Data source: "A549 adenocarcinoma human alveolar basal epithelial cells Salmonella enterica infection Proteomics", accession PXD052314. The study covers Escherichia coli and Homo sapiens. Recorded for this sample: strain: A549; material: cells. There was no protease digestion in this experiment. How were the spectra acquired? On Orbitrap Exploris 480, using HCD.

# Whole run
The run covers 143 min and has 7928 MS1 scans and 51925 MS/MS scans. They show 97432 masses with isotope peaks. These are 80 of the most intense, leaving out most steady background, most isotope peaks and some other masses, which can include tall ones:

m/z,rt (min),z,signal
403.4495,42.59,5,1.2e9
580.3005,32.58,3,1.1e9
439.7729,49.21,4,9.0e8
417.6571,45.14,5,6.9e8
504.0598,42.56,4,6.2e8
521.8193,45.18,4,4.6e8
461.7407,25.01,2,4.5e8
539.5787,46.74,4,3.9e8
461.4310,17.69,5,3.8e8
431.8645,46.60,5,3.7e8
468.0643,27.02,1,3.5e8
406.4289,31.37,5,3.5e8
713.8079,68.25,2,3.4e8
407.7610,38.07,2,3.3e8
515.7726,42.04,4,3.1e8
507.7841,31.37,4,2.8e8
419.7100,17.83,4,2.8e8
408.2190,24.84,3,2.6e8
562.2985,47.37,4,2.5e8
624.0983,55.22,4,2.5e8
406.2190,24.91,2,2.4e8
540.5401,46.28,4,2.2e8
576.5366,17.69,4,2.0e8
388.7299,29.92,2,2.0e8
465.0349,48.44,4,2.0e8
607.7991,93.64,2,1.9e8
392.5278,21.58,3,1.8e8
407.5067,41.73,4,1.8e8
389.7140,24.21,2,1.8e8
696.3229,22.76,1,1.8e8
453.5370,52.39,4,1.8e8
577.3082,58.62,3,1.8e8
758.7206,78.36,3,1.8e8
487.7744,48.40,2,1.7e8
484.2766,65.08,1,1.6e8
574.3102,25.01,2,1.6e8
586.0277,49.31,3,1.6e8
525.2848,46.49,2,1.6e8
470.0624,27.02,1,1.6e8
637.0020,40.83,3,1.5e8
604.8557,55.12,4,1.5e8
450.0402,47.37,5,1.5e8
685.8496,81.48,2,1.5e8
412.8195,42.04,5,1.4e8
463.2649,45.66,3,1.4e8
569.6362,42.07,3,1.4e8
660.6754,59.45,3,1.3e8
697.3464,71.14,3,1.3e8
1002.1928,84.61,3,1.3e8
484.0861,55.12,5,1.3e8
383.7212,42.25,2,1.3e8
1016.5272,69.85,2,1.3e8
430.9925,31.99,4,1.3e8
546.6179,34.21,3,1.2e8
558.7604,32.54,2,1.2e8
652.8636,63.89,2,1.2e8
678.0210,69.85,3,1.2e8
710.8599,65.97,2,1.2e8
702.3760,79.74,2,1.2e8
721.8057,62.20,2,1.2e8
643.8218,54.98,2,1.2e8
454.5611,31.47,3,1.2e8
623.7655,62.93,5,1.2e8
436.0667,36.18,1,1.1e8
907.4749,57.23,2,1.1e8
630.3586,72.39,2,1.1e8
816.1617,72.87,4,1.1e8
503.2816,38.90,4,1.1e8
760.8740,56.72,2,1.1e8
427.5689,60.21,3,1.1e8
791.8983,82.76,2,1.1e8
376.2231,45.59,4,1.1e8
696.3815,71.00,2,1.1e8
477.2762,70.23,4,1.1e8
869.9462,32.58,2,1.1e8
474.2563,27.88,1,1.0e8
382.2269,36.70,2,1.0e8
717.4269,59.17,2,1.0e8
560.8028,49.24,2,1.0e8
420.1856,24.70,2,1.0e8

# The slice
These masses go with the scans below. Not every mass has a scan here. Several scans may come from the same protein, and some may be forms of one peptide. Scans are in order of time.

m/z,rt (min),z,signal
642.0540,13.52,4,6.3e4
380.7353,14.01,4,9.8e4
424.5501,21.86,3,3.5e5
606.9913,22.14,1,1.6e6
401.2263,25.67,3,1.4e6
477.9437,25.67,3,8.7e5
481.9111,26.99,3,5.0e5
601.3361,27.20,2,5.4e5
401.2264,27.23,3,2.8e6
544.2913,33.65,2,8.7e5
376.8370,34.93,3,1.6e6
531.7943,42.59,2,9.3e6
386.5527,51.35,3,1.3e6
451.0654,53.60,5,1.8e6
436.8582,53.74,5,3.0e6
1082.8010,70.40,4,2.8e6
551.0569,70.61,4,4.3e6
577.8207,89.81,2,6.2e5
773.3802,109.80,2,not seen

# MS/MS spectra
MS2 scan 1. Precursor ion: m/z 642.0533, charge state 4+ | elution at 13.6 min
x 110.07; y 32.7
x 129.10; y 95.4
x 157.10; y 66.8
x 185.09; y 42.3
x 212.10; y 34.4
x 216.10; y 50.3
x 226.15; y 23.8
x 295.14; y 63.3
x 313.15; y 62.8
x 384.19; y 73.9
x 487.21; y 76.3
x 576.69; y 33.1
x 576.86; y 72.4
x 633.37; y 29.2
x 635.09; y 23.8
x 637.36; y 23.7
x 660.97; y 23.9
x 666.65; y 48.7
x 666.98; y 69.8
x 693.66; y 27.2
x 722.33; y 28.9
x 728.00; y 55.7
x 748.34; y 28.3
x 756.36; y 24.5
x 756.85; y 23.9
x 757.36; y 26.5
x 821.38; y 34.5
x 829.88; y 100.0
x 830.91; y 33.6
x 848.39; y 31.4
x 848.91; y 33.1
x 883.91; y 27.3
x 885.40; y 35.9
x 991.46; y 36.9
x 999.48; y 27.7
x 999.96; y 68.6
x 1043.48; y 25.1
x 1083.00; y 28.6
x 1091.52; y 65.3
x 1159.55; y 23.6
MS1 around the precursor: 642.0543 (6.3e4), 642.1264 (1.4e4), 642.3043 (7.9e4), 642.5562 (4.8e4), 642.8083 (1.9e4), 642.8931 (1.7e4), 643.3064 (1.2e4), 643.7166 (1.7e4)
Hits:
* PSQAPSPNQPTKHGDNREHPNEQ 90%
From: C-terminal-binding protein 2 (CTBP2, P56545)
Explained peaks: 110.07 imm(H), 157.10 a2, 185.09 b2, 212.10 int(PN), 216.10 int(SQ), 295.14 b3-H2O, 313.15 b3, 384.19 b4, 487.21 y4, 666.65 y17+++, 666.98 y17+++ iso1, 693.66 b19+++, 722.33 y12-NH3++, 728.00 y19+++, 821.38 y14-NH3++, 829.88 y14++, 885.40 y15-NH3++, 999.48 y17++, 1083.00 y19-NH3++, 1091.52 y19++

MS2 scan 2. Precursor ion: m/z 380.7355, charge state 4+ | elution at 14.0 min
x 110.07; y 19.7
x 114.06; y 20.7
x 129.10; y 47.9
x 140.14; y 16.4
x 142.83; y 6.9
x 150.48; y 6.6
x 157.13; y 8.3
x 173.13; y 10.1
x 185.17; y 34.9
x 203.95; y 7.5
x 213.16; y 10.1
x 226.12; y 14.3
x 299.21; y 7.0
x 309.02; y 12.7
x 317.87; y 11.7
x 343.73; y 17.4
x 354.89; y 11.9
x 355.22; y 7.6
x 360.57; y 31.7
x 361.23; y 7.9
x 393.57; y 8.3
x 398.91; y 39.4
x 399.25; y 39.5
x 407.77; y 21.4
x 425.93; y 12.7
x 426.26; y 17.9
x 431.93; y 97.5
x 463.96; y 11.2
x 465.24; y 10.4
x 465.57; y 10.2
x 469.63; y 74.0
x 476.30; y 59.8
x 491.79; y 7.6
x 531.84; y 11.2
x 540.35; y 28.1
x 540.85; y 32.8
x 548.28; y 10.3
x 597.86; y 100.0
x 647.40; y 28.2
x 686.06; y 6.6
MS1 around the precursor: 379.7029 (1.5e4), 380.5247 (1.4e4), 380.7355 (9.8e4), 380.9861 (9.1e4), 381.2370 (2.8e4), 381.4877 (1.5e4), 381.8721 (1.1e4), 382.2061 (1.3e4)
Hits:
* (+42.01)-ALVDKHKVKRQR 99%
From: C-terminal-binding protein 2 (CTBP2, P56545)
Explained peaks: 110.07 imm(H), 114.06 b1, 185.17 int(LV-CO), 213.16 int(LV), 317.87 y7+++, 343.73 y5++, 360.57 y8+++, 398.91 y9+++, 399.25 y9+++ iso1, 407.77 y6++, 431.93 y10+++, 469.63 y11+++, 476.30 y7++, 531.84 y8-NH3++, 540.35 y8++, 540.85 y8++ iso1, 597.86 y9++, 647.40 y10++

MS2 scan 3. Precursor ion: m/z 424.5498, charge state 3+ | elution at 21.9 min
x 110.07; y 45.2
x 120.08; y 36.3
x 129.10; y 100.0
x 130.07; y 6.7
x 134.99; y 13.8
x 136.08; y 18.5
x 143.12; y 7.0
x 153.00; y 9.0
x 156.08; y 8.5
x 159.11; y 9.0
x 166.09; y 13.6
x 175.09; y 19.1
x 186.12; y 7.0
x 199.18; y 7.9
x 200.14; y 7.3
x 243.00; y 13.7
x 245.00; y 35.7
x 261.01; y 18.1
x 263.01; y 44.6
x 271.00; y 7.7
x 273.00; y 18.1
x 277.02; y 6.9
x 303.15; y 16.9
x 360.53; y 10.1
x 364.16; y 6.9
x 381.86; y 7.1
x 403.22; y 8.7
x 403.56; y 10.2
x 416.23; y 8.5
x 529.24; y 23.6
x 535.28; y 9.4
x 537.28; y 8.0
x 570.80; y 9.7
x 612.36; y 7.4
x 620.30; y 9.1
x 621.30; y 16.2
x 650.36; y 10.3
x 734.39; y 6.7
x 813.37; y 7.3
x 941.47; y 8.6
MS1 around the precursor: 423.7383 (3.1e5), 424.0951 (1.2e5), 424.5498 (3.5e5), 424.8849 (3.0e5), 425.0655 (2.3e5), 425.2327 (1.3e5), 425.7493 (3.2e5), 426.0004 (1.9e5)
Hits:
* MAKKFHPEHF 99%
From: Paxillin (PXN, P49023)
Explained peaks: 110.07 imm(H), 120.08 imm(F), 166.09 y1, 175.09 a2, 303.15 y2, 364.16 int(HPE), 529.24 y4, 535.28 y8++, 570.80 y9++, 813.37 y6, 941.47 y7

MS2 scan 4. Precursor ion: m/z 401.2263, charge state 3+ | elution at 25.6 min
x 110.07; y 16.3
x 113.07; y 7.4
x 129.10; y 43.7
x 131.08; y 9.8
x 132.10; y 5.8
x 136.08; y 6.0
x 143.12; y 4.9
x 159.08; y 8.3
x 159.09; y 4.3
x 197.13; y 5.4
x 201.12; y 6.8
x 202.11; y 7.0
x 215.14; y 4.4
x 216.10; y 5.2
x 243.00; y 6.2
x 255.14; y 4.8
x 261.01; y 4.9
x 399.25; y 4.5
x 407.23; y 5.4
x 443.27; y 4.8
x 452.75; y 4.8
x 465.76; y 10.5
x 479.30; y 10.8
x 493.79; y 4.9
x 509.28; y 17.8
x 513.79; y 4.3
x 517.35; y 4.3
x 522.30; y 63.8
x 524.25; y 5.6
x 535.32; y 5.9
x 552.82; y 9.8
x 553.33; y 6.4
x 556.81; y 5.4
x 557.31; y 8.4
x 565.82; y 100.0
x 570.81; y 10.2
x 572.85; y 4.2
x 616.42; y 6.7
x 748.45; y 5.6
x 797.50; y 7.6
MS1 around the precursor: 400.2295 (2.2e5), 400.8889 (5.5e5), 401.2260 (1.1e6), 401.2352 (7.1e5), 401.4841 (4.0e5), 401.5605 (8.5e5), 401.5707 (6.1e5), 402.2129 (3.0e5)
Hits:
* ASGAARIRGETL 90%
From: C-terminal-binding protein 2 (CTBP2, P56545) (or a close relative)
Explained peaks: 131.08 a2, 132.10 y1, 159.08 b2, 215.14 y2-H2O, 216.10 b3, 493.79 y9++, 513.79 y10-NH3++, 522.30 y10++, 556.81 y11-H2O++, 565.82 y11++

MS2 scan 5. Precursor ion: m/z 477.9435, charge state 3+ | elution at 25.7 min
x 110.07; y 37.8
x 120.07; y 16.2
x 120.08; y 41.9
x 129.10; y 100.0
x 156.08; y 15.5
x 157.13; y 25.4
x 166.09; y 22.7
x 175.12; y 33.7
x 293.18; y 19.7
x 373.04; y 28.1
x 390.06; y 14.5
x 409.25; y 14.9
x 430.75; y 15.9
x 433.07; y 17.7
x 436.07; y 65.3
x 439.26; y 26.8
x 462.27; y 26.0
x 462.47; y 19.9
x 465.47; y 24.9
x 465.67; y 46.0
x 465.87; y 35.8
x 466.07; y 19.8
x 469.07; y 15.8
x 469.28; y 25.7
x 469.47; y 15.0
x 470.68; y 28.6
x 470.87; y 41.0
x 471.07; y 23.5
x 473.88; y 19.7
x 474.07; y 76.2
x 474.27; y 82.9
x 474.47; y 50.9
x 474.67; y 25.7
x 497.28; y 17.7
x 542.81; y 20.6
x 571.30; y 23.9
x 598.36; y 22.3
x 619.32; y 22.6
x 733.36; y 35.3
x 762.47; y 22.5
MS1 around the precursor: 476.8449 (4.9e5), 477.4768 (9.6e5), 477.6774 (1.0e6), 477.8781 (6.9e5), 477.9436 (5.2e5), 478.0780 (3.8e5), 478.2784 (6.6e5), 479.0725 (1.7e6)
Hits:
* GRTGQAVAVRAKAF 90%
From: C-terminal-binding protein 2 (CTBP2, P56545)
Explained peaks: 120.08 imm(F), 166.09 y1, 571.30 b6, 598.36 b12++, 762.47 y7

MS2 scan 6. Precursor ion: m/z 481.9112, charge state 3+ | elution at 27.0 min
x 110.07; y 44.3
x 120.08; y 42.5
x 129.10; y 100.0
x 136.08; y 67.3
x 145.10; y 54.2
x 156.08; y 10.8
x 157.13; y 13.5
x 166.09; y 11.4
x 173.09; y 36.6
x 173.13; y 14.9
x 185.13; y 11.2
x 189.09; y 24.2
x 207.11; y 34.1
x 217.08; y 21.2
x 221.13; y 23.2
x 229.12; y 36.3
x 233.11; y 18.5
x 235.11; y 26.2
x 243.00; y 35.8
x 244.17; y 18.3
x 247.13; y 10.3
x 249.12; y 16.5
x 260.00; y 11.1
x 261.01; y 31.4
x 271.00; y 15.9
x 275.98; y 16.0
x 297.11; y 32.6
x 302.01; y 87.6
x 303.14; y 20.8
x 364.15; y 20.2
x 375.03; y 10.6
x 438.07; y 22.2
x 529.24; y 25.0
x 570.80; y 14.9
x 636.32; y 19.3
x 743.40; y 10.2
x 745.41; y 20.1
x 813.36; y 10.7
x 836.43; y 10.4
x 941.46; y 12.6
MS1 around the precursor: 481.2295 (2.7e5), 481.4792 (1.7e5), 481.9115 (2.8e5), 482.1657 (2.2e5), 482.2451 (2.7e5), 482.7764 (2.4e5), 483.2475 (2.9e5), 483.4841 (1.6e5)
Against scan 3, the neutral mass is about 172.08 Da heavier. Recurring here: scan 3's y1, y2, y4, y6, y7 and y9++.
Hits:
* TAMAKKFHPEHF 99%
From: Paxillin (PXN, P49023)
Explained peaks: 110.07 imm(H), 120.08 imm(F), 145.10 a2, 166.09 y1, 173.09 b2, 303.14 y2, 529.24 y4, 570.80 y9++, 636.32 y10++, 813.36 y6, 941.46 y7

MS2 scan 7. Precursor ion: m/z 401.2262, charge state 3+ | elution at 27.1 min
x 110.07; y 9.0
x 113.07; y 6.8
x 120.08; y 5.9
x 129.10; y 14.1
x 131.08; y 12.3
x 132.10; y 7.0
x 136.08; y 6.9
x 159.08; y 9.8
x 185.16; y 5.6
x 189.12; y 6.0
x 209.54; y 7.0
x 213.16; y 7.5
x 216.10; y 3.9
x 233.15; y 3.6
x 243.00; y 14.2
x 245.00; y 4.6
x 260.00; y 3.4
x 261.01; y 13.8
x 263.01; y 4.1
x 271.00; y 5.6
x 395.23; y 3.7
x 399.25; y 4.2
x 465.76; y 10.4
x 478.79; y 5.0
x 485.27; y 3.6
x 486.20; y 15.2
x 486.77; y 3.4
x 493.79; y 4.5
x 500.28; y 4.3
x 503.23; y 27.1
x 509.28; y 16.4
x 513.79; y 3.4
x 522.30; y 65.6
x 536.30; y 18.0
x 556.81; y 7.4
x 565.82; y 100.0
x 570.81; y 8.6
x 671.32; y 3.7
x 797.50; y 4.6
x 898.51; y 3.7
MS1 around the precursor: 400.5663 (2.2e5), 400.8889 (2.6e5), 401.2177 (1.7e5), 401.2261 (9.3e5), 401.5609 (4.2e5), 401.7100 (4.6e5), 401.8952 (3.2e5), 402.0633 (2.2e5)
The same precursor as scan 4, but 2 min later. Recurring here: that scan's b2, b3, y1, y9++, y10++ and y11++.
Hits:
* ASGAARIRGETL 90%
From: C-terminal-binding protein 2 (CTBP2, P56545) (or a close relative)
Explained peaks: 131.08 a2, 132.10 y1, 159.08 b2, 216.10 b3, 233.15 y2, 395.23 precursor-H2O+++, 493.79 y9++, 513.79 y10-NH3++, 522.30 y10++, 556.81 y11-H2O++, 565.82 y11++, 898.51 y8-NH3

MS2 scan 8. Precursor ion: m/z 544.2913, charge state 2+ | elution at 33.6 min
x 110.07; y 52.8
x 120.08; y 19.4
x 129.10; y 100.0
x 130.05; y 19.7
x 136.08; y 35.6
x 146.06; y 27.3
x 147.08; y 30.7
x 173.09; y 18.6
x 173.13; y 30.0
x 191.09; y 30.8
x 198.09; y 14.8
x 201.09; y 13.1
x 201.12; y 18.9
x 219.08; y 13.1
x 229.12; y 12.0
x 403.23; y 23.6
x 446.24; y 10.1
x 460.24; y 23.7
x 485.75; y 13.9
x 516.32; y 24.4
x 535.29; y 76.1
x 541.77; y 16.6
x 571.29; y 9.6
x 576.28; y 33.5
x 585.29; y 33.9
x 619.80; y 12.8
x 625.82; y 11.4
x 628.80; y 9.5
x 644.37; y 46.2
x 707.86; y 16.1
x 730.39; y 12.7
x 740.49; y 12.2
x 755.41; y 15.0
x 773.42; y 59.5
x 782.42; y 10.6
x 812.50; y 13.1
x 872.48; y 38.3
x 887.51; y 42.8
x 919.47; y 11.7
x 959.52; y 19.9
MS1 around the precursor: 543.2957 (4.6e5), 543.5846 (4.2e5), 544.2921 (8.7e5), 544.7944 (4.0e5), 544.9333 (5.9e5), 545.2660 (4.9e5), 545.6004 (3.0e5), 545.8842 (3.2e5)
Hits:
* QSVEQIREV 99%
From: C-terminal-binding protein 2 (CTBP2, P56545) (or a close relative)
Explained peaks: 198.09 b2-H2O, 229.12 y2-H2O, 403.23 y3, 485.75 b8++, 516.32 y4, 535.29 precursor-H2O++, 644.37 y5, 755.41 y6-H2O, 773.42 y6, 872.48 y7, 959.52 y8

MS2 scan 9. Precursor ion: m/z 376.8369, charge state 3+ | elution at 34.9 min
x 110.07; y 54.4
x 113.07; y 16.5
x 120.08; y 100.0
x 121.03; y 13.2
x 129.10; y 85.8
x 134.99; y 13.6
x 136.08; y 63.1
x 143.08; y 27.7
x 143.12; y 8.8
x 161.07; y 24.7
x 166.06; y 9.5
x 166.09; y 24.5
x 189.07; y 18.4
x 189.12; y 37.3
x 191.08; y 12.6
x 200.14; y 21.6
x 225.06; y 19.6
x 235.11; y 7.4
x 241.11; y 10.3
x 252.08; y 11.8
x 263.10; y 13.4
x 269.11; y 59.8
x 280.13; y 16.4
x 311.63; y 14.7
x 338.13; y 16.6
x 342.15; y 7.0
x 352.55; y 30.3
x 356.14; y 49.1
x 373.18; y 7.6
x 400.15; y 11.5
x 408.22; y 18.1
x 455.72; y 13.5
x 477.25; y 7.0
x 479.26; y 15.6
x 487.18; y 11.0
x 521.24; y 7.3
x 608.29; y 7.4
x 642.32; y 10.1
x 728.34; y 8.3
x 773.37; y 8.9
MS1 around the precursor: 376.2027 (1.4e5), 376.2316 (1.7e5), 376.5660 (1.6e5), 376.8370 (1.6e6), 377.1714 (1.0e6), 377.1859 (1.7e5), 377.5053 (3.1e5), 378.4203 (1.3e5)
Hits:
* SMHMYAKNF 99%
From: Pyruvate dehydrogenase E1 component subunit alpha, somatic form, mitochondrial (PDHA1, P08559)
Explained peaks: 110.07 imm(H), 120.08 imm(F), 136.08 imm(Y), 166.09 y1, 191.08 a2, 200.14 int(AK), 235.11 int(YA), 241.11 int(MH-CO), 263.10 y2-NH3, 269.11 int(MH), 280.13 y2, 338.13 b3-H2O, 356.14 b3, 400.15 int(MHM), 408.22 y3, 455.72 y7++, 477.25 int(YAKN), 479.26 y4, 487.18 b4, 521.24 y8++, 642.32 y5, 773.37 y6

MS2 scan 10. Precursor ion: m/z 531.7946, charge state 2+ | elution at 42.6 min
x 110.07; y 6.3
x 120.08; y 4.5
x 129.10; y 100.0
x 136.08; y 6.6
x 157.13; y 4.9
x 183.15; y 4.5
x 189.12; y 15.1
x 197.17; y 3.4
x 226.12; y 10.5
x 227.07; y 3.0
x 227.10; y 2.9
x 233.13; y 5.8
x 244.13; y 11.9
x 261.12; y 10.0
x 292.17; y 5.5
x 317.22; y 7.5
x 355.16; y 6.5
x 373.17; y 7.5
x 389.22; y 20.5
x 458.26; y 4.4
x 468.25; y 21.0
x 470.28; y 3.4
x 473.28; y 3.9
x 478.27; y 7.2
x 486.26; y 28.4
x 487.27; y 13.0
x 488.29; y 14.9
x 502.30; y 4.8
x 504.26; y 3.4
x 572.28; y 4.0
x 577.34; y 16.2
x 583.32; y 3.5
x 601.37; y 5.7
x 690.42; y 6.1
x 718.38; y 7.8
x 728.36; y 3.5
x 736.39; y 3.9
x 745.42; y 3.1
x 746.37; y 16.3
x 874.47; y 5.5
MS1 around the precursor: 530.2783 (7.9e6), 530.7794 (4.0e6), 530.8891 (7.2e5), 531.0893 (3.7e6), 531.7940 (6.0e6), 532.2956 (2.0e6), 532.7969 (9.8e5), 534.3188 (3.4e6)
Hits:
* (+42.01)-SDKLPYKVA 99%
From: Adenosylhomocysteinase (AHCY, P23526)
Explained peaks: 136.08 imm(Y), 189.12 y2, 227.07 b2-H2O, 233.13 int(PY-CO), 244.13 int(DK), 261.12 int(PY), 292.17 int(YK), 317.22 y3, 355.16 b3-H2O, 373.17 b3, 389.22 int(PYK), 458.26 a4, 468.25 b4-H2O, 478.27 b8-H2O++, 486.26 b4, 488.29 int(PYKV), 502.30 int(KLPY), 577.34 y5, 690.42 y6, 718.38 a6, 728.36 b6-H2O, 746.37 b6, 874.47 b7

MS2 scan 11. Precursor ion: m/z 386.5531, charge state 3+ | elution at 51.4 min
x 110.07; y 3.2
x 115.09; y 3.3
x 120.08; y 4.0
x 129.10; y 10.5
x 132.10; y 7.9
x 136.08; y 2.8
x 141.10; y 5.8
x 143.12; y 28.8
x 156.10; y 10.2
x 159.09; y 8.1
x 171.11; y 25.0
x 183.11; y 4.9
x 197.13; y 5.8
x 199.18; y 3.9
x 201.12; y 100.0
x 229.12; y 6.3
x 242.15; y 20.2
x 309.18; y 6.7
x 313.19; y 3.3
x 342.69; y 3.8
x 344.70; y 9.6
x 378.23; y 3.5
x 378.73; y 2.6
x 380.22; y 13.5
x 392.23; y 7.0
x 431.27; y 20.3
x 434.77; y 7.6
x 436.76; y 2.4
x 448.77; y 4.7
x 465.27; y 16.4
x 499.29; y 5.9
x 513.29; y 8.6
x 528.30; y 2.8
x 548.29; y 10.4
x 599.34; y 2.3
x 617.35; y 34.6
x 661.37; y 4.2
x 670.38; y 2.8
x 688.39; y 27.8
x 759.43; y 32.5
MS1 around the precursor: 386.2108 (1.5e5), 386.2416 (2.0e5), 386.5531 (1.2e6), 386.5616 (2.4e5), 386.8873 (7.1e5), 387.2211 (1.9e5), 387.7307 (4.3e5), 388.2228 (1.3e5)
Hits:
* DIGLAAWGRKA 99%
From: Adenosylhomocysteinase (AHCY, P23526)
Explained peaks: 143.12 int(IG-CO), 159.09 imm(W), 171.11 int(IG), 201.12 a2, 229.12 b2, 242.15 int(GLA), 309.18 y5++, 313.19 int(GLAA), 344.70 y6++, 380.22 y7++, 431.27 y4, 436.76 y8++, 465.27 y9++, 528.30 int(WGRK), 617.35 y5, 688.39 y6, 759.43 y7

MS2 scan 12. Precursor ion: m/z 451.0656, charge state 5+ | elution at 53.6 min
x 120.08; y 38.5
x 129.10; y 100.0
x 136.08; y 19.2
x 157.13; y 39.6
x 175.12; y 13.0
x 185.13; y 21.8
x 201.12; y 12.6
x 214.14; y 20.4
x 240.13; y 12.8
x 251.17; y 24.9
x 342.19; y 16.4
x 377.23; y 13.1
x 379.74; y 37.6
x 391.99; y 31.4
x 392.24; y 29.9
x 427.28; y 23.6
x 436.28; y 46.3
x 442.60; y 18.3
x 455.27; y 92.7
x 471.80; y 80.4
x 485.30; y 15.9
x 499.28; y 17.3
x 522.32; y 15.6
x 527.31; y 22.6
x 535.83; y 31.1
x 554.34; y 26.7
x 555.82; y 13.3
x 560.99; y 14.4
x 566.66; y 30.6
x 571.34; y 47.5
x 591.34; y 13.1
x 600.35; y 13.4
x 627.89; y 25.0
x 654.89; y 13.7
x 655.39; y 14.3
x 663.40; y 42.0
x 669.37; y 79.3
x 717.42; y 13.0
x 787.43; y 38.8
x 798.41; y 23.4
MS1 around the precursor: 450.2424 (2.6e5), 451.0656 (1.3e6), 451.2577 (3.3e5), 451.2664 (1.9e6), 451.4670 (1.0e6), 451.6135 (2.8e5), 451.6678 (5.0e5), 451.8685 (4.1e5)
Hits:
* ARGGLVDEKALAQALKEGRIR 99%
From: C-terminal-binding protein 2 (CTBP2, P56545) (or a close relative)
Explained peaks: 157.13 int(AL-CO), 175.12 y1, 185.13 int(AL), 214.14 y3-NH3++, 251.17 y4++, 342.19 b4, 379.74 y6++, 427.28 y3-NH3, 436.28 y7++, 442.60 y12+++, 455.27 b5, 471.80 y8++, 485.30 y13+++, 499.28 b10++, 527.31 y9-NH3++, 535.83 y9++, 554.34 b6, 555.82 b11++, 566.66 y15+++, 571.34 y10++, 591.34 b12++, 627.89 y11++, 654.89 y12-NH3++, 655.39 y12-NH3++ iso1, 663.40 y12++, 669.37 b7, 798.41 b8

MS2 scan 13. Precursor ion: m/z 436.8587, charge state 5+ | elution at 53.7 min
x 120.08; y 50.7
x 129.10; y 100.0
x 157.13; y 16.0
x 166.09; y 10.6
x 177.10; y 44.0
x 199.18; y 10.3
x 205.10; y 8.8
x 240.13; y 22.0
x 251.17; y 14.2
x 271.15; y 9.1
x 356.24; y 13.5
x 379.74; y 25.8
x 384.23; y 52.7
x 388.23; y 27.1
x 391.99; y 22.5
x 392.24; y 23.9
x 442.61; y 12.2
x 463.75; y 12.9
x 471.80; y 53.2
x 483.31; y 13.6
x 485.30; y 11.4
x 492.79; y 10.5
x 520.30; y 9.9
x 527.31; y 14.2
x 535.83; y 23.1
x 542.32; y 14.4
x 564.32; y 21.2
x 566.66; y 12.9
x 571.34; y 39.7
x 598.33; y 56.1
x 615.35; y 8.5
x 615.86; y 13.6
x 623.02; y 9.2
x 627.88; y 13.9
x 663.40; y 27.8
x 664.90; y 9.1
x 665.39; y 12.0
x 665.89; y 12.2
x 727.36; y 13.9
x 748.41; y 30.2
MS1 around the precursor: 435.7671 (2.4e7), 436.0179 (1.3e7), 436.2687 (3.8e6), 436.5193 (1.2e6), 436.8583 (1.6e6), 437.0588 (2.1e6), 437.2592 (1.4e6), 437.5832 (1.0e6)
Against scan 12, the neutral mass is about 71.03 Da lighter. Shared peaks include that scan's y8++, y9++, y10++, y11++, y12++, y12+++, y13+++ and y15+++. Moved by the same mass, divided by the ion's charge: scan 12's b4 to 271.15 (b3 here), b5 to 384.23 (b4 here), b6 to 483.31 (b5 here), b7 to 598.33 (b6 here), b10++ to 463.75 (b9++ here).
Hits:
* RGGLVDEKALAQALKEGRIR 99%
From: C-terminal-binding protein 2 (CTBP2, P56545) (or a close relative)
Explained peaks: 251.17 y4++, 271.15 b3, 356.24 a4, 379.74 y6++, 384.23 b4, 442.61 y12+++, 463.75 b9++, 471.80 y8++, 483.31 b5, 485.30 y13+++, 520.30 b10++, 527.31 y9-NH3++, 535.83 y9++, 566.66 y15+++, 571.34 y10++, 598.33 b6, 627.88 y11++, 663.40 y12++

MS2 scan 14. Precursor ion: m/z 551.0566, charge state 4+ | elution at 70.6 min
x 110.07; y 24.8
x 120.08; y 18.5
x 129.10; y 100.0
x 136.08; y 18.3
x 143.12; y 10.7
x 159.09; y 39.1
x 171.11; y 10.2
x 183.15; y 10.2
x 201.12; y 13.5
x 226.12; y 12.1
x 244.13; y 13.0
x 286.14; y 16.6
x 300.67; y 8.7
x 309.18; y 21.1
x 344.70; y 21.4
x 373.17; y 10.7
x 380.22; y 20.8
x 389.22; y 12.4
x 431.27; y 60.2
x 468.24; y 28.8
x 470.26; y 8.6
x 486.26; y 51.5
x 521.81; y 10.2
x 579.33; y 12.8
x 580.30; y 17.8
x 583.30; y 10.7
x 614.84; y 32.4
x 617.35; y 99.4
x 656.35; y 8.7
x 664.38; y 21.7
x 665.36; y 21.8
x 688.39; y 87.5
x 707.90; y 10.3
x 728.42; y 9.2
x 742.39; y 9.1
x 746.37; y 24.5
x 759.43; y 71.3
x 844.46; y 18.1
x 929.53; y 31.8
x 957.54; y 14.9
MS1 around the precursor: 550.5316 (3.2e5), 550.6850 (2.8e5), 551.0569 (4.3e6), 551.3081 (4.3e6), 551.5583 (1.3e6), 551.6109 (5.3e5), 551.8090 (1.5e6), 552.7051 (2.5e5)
Relative to scan 10, this peptide measures about 1138.62 Da heavier. Recurring here: that scan's b3, b4 and b6.
Hits:
* (+42.01)-SDKLPYKVADIGLAAWGRKA 99%
From: Adenosylhomocysteinase (AHCY, P23526)
Explained peaks: 136.08 imm(Y), 143.12 int(VA-CO), 159.09 imm(W), 171.11 int(VA), 201.12 y2-NH3, 244.13 int(DK), 286.14 int(VAD), 300.67 y5-NH3++, 309.18 y5++, 344.70 y6++, 373.17 b3, 380.22 y7++, 389.22 int(PYK), 431.27 y4, 468.24 b4-H2O, 486.26 b4, 521.81 y10++, 579.33 y11++, 580.30 b10++, 583.30 b5, 614.84 y12++, 617.35 y5, 656.35 b12-H2O++, 664.38 y13++, 665.36 b12++, 688.39 y6, 728.42 y14++, 746.37 b6, 759.43 y7, 929.53 y9

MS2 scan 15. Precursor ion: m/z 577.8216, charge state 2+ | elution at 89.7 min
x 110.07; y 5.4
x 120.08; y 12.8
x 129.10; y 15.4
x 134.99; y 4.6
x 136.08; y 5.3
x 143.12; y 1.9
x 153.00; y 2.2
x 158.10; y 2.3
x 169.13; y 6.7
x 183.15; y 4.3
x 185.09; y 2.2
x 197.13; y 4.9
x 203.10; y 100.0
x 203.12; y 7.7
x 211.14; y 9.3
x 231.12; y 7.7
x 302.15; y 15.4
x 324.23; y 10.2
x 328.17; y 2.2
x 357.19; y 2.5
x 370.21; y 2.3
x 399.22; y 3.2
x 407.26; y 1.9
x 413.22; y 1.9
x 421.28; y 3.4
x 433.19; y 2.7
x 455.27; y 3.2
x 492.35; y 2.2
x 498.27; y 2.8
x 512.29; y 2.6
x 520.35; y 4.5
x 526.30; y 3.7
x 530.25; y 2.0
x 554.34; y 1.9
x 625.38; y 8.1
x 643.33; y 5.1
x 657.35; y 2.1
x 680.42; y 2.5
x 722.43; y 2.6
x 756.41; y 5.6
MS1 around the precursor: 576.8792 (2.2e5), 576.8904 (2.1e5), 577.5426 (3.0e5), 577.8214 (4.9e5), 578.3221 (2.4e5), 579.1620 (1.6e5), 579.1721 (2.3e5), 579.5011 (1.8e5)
Hits:
* MVAMPLLPVPS 95%
From: PIH1 domain-containing protein 1 (PIH1D1, Q9NWS0)
Explained peaks: 169.13 int(PV-CO), 183.15 int(PL-CO), 185.09 y2-H2O, 197.13 int(PV), 203.10 y2, 203.12 a2, 211.14 int(PL), 231.12 b2, 302.15 b3, 324.23 int(PLL), 407.26 int(LPVP), 421.28 int(PLLP), 433.19 b4, 455.27 int(MPLL), 520.35 int(PLLPV), 530.25 b5, 643.33 b6, 756.41 b7

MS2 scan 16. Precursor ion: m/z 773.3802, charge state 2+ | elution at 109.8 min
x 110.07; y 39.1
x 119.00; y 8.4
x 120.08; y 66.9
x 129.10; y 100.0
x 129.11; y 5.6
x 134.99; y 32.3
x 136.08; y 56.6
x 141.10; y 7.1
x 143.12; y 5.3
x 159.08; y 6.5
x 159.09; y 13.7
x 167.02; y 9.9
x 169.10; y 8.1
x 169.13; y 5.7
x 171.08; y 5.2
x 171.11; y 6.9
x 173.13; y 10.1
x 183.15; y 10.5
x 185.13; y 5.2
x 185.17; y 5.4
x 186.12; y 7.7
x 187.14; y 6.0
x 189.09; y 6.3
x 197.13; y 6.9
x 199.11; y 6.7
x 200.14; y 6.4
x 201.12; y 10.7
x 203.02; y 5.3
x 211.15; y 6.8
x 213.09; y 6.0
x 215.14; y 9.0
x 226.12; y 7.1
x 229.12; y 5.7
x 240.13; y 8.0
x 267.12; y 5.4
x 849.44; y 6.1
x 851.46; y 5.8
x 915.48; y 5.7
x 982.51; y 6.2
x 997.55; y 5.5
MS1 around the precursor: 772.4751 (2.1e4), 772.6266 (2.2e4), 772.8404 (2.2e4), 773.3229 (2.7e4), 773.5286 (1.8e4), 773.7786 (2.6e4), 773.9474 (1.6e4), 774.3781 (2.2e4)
Hits: not identified

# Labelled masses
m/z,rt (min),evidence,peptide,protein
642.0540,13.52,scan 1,PSQAPSPNQPTKHGDNREHPNEQ,CTBP2
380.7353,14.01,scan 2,(+42.01)-ALVDKHKVKRQR,CTBP2
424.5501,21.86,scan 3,MAKKFHPEHF,PXN
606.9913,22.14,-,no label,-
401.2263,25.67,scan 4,ASGAARIRGETL,CTBP2 (or a close relative)
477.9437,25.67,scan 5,GRTGQAVAVRAKAF,CTBP2
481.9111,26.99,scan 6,TAMAKKFHPEHF,PXN
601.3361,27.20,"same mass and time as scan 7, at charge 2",ASGAARIRGETL,CTBP2 (or a close relative)
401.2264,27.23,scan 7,ASGAARIRGETL,CTBP2 (or a close relative)
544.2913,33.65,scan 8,QSVEQIREV,CTBP2 (or a close relative)
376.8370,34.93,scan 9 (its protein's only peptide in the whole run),SMHMYAKNF,PDHA1 (rests on one peptide)
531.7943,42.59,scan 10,(+42.01)-SDKLPYKVA,AHCY
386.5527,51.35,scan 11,DIGLAAWGRKA,AHCY
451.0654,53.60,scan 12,ARGGLVDEKALAQALKEGRIR,CTBP2 (or a close relative)
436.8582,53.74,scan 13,RGGLVDEKALAQALKEGRIR,CTBP2 (or a close relative)
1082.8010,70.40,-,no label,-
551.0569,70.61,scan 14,(+42.01)-SDKLPYKVADIGLAAWGRKA,AHCY
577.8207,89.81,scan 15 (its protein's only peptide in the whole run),MVAMPLLPVPS,PIH1D1 (rests on one peptide)
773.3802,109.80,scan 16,no label,-

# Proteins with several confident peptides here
- Scans 1, 2, 4, 5, 7, 8, 12 and 13: 7 peptides of C-terminal-binding protein 2 (CTBP2, P56545). These scans cover residues 2-13, 163-183, 189-202, 271-291 and 423-445 of its 445 residues. 4 of the peptides could also come from a close relative.
- Scans 3 and 6: 2 peptides of Paxillin (PXN, P49023). These scans cover residues 548-559 of its 591 residues.
- Scans 10, 11 and 14: 3 peptides of Adenosylhomocysteinase (AHCY, P23526). These scans cover residues 2-21 of its 432 residues.